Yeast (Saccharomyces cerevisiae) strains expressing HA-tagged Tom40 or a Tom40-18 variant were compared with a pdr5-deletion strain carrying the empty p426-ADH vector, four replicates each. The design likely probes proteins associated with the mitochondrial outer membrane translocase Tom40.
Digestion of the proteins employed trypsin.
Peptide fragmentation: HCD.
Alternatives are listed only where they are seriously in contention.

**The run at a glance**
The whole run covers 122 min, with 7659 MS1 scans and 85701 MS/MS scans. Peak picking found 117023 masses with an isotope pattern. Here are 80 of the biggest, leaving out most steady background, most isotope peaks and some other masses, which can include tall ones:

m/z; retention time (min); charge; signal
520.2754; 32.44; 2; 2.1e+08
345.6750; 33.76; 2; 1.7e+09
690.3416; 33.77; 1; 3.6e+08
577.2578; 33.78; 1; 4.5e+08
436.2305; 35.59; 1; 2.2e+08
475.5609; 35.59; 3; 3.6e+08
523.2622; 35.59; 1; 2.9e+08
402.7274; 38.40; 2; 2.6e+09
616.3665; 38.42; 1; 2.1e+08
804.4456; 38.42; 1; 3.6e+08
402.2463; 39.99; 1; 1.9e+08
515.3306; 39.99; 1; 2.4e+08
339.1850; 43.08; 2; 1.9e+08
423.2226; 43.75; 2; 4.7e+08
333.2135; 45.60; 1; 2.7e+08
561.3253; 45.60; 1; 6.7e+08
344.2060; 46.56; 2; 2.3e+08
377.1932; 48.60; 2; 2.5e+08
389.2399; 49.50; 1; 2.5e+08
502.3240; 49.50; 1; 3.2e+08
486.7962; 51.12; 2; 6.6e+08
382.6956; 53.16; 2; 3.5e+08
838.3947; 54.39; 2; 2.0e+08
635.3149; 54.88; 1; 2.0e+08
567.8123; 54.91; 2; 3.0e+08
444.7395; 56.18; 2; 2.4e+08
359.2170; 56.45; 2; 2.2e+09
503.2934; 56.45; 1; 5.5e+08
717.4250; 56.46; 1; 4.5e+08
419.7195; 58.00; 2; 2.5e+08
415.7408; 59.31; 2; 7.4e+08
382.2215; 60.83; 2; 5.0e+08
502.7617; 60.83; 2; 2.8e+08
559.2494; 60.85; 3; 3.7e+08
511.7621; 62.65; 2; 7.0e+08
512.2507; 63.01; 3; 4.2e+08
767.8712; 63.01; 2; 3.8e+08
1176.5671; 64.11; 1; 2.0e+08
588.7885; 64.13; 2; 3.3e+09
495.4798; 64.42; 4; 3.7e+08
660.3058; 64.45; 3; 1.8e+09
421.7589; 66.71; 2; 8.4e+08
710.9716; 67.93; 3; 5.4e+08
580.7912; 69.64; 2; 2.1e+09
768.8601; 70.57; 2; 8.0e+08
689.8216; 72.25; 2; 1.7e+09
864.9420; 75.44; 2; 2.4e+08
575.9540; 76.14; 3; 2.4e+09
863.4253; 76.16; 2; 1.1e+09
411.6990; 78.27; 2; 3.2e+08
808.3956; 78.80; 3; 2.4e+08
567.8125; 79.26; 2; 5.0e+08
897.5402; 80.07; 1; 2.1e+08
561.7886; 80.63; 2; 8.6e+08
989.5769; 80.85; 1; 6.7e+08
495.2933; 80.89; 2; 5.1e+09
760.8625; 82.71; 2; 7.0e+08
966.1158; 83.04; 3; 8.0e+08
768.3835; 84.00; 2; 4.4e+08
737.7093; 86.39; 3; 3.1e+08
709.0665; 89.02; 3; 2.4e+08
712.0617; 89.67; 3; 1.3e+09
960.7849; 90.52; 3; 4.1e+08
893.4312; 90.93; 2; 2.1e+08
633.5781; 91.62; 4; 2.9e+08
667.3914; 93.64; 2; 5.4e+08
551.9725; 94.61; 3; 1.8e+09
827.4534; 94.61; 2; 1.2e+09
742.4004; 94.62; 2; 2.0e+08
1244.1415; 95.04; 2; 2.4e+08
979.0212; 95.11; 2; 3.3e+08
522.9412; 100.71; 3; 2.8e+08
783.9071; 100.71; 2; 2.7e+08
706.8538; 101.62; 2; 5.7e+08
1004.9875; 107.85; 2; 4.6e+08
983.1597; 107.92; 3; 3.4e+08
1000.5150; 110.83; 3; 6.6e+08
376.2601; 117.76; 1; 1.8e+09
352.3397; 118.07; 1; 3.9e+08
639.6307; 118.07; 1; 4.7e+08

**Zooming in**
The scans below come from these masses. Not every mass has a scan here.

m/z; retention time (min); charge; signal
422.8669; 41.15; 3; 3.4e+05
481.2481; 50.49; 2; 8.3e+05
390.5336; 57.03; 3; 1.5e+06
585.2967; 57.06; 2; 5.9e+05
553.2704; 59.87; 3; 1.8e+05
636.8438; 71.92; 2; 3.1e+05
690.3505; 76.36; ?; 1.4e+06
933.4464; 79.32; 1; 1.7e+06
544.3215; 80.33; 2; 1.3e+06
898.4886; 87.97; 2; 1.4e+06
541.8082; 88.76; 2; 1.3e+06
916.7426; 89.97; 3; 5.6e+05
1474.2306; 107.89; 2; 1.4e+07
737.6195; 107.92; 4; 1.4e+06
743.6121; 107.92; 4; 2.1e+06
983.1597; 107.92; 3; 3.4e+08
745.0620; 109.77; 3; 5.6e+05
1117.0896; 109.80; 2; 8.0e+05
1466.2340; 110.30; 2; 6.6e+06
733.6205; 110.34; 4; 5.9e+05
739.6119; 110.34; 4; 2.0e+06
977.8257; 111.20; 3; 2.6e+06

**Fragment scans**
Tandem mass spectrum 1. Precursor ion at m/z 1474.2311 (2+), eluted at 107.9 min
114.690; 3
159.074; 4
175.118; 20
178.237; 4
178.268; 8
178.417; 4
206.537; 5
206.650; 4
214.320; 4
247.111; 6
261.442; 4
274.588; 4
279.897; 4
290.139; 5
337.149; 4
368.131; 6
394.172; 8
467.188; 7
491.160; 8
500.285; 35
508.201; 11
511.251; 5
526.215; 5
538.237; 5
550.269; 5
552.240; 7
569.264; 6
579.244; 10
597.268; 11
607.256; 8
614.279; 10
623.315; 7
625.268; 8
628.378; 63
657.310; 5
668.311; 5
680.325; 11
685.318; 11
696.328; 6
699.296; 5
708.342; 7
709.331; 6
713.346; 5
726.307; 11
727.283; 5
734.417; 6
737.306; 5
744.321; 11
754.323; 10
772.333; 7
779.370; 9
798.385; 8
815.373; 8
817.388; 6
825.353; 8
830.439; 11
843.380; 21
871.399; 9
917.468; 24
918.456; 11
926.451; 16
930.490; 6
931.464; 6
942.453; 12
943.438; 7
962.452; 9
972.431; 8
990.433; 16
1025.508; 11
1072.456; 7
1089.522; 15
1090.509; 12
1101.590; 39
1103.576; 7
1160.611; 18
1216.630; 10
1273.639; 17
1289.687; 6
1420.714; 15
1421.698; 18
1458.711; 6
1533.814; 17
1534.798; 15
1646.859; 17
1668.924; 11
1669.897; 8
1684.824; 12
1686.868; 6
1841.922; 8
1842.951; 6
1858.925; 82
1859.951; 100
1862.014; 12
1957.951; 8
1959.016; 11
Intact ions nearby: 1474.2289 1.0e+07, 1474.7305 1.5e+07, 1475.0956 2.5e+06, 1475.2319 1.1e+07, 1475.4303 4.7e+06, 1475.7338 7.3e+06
Top hit: FASAGYM[+15.9949]VFVPDILFGDAISSDKPIDR
Confidence in the match: 99%
Fragment ions:
175.12  y1
500.29  y4
628.38  y5
830.44  y7
917.47  y8
1101.59  y10
1216.63  y11
1273.64  y12
1420.71  y13
1533.81  y14
1646.86  y15
1858.93  y17
597.27  b6
843.38  b8
990.43  b9
1089.52  b10
1841.92  y17-NH3
779.37  b8-CH4SO
825.35  b8-H2O
972.43  b9-H2O
1025.51  b10-CH4SO
815.37  a8
962.45  a9

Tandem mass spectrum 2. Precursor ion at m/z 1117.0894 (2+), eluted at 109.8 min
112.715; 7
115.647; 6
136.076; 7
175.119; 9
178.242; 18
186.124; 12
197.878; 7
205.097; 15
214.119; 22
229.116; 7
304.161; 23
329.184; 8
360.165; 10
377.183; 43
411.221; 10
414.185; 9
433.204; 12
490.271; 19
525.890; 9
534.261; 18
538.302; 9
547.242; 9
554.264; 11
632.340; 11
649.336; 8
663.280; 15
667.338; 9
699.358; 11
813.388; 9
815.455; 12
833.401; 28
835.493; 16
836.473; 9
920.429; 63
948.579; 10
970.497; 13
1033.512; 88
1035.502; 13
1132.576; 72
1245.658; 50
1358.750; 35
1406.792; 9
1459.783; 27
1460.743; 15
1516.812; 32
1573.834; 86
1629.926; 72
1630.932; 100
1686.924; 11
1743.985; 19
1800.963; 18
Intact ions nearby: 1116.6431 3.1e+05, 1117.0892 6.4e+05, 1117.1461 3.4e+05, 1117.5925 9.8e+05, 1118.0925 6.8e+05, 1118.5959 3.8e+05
Top hit: FGVEGGLGGTLLVLSGIETEER
Confidence in the match: 99%
Fragment ions:
175.12  y1
534.26  y4
663.28  y5
833.40  y7
920.43  y8
1033.51  y9
1132.58  y10
1245.66  y11
1358.75  y12
1459.78  y13
1516.81  y14
1573.83  y15
1686.92  y16
205.10  b2
304.16  b3
433.20  b4
547.24  b6
1800.96  b19
699.36  b8-H2O
970.50  b11-H2O
229.12  internal-VE

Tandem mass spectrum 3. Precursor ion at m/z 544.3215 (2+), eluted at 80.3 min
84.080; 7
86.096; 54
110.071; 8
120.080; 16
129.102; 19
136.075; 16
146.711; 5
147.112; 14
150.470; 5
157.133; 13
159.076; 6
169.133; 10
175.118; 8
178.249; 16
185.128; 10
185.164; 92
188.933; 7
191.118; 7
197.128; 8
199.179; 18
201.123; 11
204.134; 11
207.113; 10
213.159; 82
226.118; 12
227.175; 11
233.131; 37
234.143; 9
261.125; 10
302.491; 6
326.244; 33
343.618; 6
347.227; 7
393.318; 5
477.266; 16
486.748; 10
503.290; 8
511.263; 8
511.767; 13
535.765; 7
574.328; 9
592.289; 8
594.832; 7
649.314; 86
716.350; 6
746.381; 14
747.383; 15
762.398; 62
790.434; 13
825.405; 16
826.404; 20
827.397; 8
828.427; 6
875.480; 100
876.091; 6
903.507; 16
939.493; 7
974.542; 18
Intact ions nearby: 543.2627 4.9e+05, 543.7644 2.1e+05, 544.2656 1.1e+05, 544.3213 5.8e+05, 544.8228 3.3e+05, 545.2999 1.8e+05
Top hit: LVLLGDSSVGK
Confidence in the match: 99%
Fragment ions:
147.11  y1
204.13  y2
477.27  y5
592.29  y6
649.31  y7
762.40  y8
875.48  y9
974.54  y10
213.16  b2
326.24  b3
129.10  y1-H2O
185.16  a2
199.18  internal-LL-CO
227.18  internal-LL
84.08  immonium K-NH3
86.10  immonium L/I

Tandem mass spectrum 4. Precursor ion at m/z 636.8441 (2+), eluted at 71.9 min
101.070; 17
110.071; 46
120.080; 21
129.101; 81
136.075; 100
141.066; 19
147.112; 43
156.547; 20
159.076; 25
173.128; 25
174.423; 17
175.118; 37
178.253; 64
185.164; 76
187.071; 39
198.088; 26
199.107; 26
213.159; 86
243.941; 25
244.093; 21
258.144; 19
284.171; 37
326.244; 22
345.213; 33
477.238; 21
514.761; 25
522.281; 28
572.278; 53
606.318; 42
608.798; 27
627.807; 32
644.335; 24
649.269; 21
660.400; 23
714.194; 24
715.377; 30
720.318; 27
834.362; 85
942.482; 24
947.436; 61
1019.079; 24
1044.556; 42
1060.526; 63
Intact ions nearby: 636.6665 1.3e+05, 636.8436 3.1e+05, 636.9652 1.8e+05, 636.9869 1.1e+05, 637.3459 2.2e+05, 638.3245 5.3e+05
Top hit: IVLLNASNEGDK
Confidence in the match: 99%
Fragment ions:
147.11  y1
649.27  y6
720.32  y7
834.36  y8
947.44  y9
1060.53  y10
213.16  b2
326.24  b3
129.10  y1-H2O
185.16  a2

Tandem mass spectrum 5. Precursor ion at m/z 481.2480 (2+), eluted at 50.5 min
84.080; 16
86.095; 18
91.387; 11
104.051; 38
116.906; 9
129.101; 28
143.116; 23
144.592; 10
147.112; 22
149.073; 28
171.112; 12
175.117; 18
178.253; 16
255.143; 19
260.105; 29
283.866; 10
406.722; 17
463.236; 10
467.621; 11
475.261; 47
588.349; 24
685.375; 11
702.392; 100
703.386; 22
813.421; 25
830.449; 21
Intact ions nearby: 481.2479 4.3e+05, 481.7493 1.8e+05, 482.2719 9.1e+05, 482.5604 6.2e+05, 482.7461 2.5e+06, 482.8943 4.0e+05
Top hit: MQNIAQTR
Confidence in the match: 99%
Fragment ions:
175.12  y1
475.26  y4
588.35  y5
702.39  y6
830.45  y7
260.11  b2
685.38  y6-NH3
813.42  y7-NH3
406.72  y7-H2O²⁺
86.10  immonium L/I
104.05  immonium M

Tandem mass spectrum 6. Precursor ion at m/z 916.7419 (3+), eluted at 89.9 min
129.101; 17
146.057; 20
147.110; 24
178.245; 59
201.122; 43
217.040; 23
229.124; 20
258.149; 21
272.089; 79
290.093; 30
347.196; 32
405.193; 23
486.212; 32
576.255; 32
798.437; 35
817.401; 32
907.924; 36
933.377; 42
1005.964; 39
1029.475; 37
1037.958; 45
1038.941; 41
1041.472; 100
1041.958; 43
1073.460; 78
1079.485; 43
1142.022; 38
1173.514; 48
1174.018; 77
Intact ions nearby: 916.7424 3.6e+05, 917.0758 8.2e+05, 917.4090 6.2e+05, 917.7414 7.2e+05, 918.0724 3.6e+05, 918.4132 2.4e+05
Top hit: DSSITVAGSSGLSENEIEQM[+15.9949]VNDAEK plus a sodium ion in place of a proton (+21.982 Da), site not determined
Confidence in the match: 40%
Fragment ions:
347.20  y3
576.26  y5
1079.49  y9
1037.96  y19²⁺
1073.46  y20²⁺
1173.51  y22²⁺
290.09  b3
129.10  y1-H2O
258.15  y2-H2O
272.09  b3-H2O
486.21  b5-H2O
1174.02  y22²⁺ iso1

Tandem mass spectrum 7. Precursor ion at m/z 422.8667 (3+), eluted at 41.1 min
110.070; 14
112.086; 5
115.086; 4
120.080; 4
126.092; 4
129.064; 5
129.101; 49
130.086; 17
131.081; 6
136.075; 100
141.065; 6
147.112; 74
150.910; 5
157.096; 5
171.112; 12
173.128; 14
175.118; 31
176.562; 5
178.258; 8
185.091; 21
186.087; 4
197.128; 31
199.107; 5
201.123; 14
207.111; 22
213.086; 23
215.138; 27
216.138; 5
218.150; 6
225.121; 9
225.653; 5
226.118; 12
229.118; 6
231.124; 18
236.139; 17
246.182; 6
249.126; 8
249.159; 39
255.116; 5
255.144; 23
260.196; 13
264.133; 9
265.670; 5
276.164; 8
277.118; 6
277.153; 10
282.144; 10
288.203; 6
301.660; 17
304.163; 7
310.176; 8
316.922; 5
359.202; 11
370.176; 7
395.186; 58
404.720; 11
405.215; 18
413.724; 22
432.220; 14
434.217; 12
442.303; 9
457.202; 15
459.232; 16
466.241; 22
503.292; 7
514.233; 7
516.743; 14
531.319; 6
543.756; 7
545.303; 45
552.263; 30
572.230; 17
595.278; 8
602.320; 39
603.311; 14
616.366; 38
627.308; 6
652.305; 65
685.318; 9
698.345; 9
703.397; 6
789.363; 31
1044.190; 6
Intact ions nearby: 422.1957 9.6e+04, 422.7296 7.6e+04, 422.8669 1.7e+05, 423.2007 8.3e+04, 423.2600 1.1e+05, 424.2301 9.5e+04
Top hit: YADKHGEGSFR
Confidence in the match: 99%
Fragment ions:
175.12  y1
466.24  y4
595.28  y5
652.31  y6
789.36  y7
395.19  y7²⁺
459.23  y8²⁺
516.74  y9²⁺
552.26  y10²⁺
543.76  y10-NH3²⁺
207.11  a2
110.07  immonium H
112.09  immonium R-NH3
120.08  immonium F
136.08  immonium Y

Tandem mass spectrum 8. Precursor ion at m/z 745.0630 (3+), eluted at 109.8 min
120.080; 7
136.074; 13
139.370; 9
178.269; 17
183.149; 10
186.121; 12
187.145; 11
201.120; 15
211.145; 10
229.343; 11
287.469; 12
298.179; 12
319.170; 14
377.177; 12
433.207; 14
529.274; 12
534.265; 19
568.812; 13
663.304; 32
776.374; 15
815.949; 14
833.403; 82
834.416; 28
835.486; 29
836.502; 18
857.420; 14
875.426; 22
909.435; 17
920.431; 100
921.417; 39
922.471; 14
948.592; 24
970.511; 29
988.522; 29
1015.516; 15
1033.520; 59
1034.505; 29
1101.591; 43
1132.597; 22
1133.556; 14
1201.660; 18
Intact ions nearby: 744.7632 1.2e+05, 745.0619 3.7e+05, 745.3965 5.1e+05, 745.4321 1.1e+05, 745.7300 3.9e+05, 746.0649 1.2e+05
Same neutral mass as scan 2, in a different charge state and at about the same time. The peaks in common include that scan's b4, y7, y8, y9 and y10.
Top hit: FGVEGGLGGTLLVLSGIETEER
Confidence in the match: 90%
Fragment ions:
663.30  y5
776.37  y6
833.40  y7
920.43  y8
1033.52  y9
1132.60  y10
433.21  b4
875.43  b10
988.52  b11
1101.59  b12
1015.52  y9-H2O
857.42  b10-H2O
970.51  b11-H2O
120.08  immonium F

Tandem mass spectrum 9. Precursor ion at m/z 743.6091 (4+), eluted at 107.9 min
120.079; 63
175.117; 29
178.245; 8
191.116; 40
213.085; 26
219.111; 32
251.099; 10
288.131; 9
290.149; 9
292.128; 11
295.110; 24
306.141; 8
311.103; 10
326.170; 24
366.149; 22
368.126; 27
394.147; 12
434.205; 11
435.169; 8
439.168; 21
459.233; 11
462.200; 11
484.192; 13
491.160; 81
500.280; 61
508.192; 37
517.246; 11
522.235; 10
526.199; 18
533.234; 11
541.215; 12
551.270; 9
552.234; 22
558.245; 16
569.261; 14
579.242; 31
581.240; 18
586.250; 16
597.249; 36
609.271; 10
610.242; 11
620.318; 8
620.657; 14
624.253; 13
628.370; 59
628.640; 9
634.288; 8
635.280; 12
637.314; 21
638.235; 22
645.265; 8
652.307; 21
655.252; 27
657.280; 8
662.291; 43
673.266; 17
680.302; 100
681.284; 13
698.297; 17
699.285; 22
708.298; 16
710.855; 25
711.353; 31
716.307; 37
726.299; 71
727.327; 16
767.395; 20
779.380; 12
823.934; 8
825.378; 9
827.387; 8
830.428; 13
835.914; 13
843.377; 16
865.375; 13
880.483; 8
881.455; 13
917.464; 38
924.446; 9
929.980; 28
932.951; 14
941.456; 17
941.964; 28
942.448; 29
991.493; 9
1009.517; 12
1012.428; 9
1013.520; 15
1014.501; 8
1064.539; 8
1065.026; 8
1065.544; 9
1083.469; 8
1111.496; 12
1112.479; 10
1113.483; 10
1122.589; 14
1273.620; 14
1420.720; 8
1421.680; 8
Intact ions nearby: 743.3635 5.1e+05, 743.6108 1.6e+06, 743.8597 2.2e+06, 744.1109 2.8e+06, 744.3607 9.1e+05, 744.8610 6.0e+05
Top hit: unknown

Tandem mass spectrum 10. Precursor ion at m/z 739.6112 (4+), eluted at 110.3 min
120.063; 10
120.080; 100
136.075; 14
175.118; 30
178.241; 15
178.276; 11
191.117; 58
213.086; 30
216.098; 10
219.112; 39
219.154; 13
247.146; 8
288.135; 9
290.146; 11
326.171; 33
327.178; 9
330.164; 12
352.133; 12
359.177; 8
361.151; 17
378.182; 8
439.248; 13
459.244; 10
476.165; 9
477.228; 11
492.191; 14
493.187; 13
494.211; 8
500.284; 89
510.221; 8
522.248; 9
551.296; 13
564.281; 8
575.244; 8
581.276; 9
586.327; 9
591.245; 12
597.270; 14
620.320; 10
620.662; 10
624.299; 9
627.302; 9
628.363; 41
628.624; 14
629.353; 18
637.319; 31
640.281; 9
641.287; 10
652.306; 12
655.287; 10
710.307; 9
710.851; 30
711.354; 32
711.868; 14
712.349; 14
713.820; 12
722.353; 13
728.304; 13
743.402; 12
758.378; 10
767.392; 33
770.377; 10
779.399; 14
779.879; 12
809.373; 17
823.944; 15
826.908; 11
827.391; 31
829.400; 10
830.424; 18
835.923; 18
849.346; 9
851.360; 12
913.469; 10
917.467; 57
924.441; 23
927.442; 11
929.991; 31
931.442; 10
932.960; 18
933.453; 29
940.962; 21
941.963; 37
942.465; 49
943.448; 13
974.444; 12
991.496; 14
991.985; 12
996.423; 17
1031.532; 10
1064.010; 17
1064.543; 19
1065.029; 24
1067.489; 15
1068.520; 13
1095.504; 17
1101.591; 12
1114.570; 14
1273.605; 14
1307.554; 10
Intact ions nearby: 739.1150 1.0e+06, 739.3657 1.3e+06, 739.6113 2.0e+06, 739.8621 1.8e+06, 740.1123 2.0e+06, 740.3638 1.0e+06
Compared with scan 1, the neutral mass is about 7.97 Da heavier. The peaks in common include scan 1's b6, y1, y4, y7, y8 and y10.
Top hit: FASAGYMVFVPDILFGDAISSDKPIDR with an aluminium ion in place of three protons (+23.958 Da); the site is not settled
Confidence in the match: 90%
Fragment ions:
175.12  y1
290.15  y2
500.28  y4
743.40  y6
830.42  y7
917.47  y8
459.24  y8²⁺
1101.59  y10
551.30  y10²⁺
637.32  y12²⁺
710.85  y13²⁺
767.39  y14²⁺
823.94  y15²⁺
941.96  y17²⁺
991.50  y18²⁺
1065.03  y19²⁺
1114.57  y20²⁺
219.11  b2
597.27  b6
728.30  b7
827.39  b8
974.44  b9
932.96  y17-H2O²⁺
933.45  y17-NH3²⁺
288.14  b3-H2O
359.18  b4-H2O
710.31  b7-H2O
809.37  b8-H2O
191.12  a2
216.10  internal-SAG
247.15  internal-VF
326.17  internal-PID
352.13  internal-GYM
378.18  internal-MVF
120.08  immonium F
136.08  immonium Y
711.35  y13²⁺ iso1
942.47  y17²⁺ iso1

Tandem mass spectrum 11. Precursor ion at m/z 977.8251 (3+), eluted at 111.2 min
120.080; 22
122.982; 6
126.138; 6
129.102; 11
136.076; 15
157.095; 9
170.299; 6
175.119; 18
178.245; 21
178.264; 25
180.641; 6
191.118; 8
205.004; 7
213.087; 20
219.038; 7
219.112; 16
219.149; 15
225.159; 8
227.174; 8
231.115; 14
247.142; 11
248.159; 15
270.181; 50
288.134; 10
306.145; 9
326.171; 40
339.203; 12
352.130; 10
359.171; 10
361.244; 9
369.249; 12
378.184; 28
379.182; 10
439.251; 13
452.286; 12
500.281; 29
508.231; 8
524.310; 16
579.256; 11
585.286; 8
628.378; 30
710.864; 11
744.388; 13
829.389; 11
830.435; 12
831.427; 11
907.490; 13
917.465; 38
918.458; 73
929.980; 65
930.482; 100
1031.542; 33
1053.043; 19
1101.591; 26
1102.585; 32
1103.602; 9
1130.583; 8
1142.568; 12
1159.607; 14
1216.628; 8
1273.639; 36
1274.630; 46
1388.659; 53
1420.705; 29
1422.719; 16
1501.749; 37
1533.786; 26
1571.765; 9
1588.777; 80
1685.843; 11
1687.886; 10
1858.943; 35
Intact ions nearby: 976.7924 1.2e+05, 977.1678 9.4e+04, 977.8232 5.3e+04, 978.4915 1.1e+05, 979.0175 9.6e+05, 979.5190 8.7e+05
Relative to scan 1, the neutral mass is about 15.99 Da lighter. Shared peaks include that scan's y7, y8, y10, y11, y12, y13, y14 and y17.
Top hit: FASAGYMVFVPDILFGDAISSDKPIDR
Confidence in the match: 99%
Fragment ions:
175.12  y1
500.28  y4
628.38  y5
830.44  y7
917.47  y8
1101.59  y10
1216.63  y11
1273.64  y12
1420.71  y13
710.86  y13²⁺
1533.79  y14
1858.94  y17
929.98  y17²⁺
1053.04  y19²⁺
1102.59  y20²⁺
219.11  b2
306.15  b3
288.13  b3-H2O
359.17  b4-H2O
579.26  b6-H2O
191.12  a2
326.17  internal-PDI
352.13  internal-GYM
378.18  internal-MVF
439.25  internal-PDIL
120.08  immonium F
136.08  immonium Y
930.48  y17²⁺ iso1

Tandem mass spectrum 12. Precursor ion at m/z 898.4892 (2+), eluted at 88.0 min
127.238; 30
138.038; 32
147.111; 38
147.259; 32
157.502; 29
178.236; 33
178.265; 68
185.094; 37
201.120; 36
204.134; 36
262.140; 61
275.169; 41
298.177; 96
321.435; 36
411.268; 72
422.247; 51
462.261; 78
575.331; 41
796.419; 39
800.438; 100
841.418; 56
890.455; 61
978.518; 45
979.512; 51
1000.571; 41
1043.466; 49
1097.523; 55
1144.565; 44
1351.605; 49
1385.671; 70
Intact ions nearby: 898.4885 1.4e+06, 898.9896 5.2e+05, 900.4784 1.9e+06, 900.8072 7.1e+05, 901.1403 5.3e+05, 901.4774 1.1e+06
Top hit: FGIQVNHSLPQISIDK
Confidence in the match: 90%
Fragment ions:
147.11  y1
262.14  y2
462.26  y4
575.33  y5
800.44  y7
1000.57  y9
796.42  b7
978.52  b9-H2O
979.51  b9-NH3
298.18  internal-SLP

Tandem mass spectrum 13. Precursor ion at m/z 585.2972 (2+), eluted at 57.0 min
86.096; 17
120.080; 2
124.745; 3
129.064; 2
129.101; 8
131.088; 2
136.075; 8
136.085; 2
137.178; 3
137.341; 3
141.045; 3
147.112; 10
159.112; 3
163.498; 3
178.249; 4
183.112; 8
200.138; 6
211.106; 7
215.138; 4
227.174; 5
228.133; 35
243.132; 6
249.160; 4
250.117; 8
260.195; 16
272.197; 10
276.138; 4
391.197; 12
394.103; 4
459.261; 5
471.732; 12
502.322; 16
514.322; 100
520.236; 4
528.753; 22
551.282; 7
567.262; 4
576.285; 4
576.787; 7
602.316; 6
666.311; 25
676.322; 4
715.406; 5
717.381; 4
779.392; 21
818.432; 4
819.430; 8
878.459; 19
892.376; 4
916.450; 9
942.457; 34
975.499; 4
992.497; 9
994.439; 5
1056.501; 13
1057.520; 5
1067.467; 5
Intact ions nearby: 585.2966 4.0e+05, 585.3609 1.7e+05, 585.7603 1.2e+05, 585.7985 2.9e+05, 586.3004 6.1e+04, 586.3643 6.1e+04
Top hit: INYLDEM[+15.9949]KK
Confidence in the match: 99%
Fragment ions:
147.11  y1
551.28  y4
666.31  y5
779.39  y6
942.46  y7
471.73  y7²⁺
1056.50  y8
528.75  y8²⁺
228.13  b2
391.20  b3
129.10  y1-H2O
602.32  y5-CH4SO
878.46  y7-CH4SO
992.50  y8-CH4SO
520.24  y8-NH3²⁺
211.11  b2-NH3
200.14  a2
576.29  p-H2O²⁺
576.79  p-NH3²⁺
276.14  internal-M[+15.9949]K
86.10  immonium L/I
136.08  immonium Y

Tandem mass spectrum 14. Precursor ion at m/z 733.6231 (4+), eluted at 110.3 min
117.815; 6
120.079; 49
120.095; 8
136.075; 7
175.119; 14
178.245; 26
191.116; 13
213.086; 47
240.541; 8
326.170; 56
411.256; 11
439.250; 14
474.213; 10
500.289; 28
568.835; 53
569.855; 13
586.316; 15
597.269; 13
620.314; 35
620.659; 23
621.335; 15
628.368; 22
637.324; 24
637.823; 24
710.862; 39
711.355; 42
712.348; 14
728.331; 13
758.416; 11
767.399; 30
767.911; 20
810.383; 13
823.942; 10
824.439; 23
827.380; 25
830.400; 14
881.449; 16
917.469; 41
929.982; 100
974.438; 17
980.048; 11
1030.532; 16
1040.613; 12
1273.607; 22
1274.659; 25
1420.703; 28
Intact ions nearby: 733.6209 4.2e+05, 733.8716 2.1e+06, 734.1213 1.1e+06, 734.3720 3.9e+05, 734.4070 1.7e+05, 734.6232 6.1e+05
Same neutral mass as scan 11, at another charge. Recurring here: scan 11's y1, y4, y5, y8, y13, y13²⁺ and y17²⁺.
Top hit: FASAGYMVFVPDILFGDAISSDKPIDR
Confidence in the match: 99%
Fragment ions:
175.12  y1
500.29  y4
628.37  y5
917.47  y8
1030.53  y9
637.32  y12²⁺
1420.70  y13
710.86  y13²⁺
767.40  y14²⁺
823.94  y15²⁺
881.45  y16²⁺
929.98  y17²⁺
620.31  y17³⁺
597.27  b6
827.38  b8
974.44  b9
191.12  a2
213.09  internal-PD
326.17  internal-PDI
120.08  immonium F
136.08  immonium Y
637.82  y12²⁺ iso1

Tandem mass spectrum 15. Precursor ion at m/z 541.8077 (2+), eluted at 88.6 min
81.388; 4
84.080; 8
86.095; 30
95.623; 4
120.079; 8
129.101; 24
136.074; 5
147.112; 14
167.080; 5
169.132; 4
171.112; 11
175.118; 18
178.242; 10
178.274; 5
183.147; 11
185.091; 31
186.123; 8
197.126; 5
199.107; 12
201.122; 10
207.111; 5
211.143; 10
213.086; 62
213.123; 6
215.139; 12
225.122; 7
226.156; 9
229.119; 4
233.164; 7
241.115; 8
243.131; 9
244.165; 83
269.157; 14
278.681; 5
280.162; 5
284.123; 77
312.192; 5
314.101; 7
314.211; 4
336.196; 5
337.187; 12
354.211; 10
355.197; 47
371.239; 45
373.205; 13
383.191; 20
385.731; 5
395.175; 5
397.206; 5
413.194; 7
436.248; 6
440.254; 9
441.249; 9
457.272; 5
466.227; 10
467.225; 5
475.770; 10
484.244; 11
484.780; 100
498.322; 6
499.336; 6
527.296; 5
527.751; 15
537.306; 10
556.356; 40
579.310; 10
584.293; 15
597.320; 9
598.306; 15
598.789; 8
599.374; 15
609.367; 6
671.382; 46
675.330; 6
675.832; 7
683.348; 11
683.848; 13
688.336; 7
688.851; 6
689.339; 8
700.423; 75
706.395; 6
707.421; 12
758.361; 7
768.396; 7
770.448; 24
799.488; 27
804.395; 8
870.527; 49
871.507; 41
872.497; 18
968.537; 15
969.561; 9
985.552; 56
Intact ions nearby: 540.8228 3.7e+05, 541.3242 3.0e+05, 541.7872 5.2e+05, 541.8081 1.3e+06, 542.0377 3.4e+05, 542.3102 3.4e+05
Top hit: PDAVTIIEPK
Confidence in the match: 99%
Fragment ions:
147.11  y1
244.17  y2
373.21  y3
599.37  y5
700.42  y6
799.49  y7
870.53  y8
985.55  y9
213.09  b2
284.12  b3
383.19  b4
484.24  b5
597.32  b6
129.10  y1-H2O
226.16  y2-H2O
355.20  y3-H2O
968.54  y9-NH3
466.23  b5-H2O
579.31  b6-H2O
185.09  a2
171.11  internal-AV
197.13  internal-TI-H2O
201.12  internal-VT
215.14  internal-TI
225.12  internal-IE-H2O
243.13  internal-IE
84.08  immonium K-NH3
86.10  immonium L/I

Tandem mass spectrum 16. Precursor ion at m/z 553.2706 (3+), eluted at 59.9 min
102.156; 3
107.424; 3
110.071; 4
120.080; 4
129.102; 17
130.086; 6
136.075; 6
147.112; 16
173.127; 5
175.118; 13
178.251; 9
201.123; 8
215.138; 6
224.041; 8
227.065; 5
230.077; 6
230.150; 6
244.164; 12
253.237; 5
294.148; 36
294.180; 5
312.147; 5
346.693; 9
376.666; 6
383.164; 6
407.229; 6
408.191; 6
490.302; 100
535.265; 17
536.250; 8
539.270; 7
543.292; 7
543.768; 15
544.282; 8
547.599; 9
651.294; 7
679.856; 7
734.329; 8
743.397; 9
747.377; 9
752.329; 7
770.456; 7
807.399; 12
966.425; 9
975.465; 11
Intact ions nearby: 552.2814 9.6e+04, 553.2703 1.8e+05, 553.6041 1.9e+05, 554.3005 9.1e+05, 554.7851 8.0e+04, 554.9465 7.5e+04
Top hit: DNAHNVTVDLEM[+15.9949]RK
Confidence in the match: 90%
Fragment ions:
147.11  y1
346.69  y5²⁺
807.40  y6
230.08  b2
651.29  b6
752.33  b7
376.67  b7²⁺
966.43  b9
129.10  y1-H2O
130.09  y1-NH3
743.40  y6-CH4SO
734.33  b7-H2O
547.60  p-NH3³⁺
110.07  immonium H

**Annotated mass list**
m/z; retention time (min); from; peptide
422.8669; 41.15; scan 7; YADKHGEGSFR
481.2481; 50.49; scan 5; MQNIAQTR
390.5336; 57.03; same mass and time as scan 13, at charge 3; INYLDEM[+15.9949]KK
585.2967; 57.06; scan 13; INYLDEM[+15.9949]KK
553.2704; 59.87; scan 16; DNAHNVTVDLEM[+15.9949]RK
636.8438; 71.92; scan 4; IVLLNASNEGDK
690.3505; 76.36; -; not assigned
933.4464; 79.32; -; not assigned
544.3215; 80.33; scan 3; LVLLGDSSVGK
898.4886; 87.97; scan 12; FGIQVNHSLPQISIDK
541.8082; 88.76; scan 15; PDAVTIIEPK
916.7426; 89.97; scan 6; DSSITVAGSSGLSENEIEQM[+15.9949]VNDAEK with a sodium ion in place of a proton (+21.982 Da) (unlocalised) (only a guess)
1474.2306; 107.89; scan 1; FASAGYM[+15.9949]VFVPDILFGDAISSDKPIDR
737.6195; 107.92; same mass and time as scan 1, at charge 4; FASAGYM[+15.9949]VFVPDILFGDAISSDKPIDR
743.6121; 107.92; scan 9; not assigned
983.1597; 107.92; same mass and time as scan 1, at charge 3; FASAGYM[+15.9949]VFVPDILFGDAISSDKPIDR
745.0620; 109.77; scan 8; FGVEGGLGGTLLVLSGIETEER
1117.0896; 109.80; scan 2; FGVEGGLGGTLLVLSGIETEER
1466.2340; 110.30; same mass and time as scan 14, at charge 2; FASAGYMVFVPDILFGDAISSDKPIDR
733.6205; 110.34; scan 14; FASAGYMVFVPDILFGDAISSDKPIDR
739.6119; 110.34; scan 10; FASAGYMVFVPDILFGDAISSDKPIDR, carrying an aluminium ion in place of three protons (+23.958 Da) at an undetermined site
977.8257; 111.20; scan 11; FASAGYMVFVPDILFGDAISSDKPIDR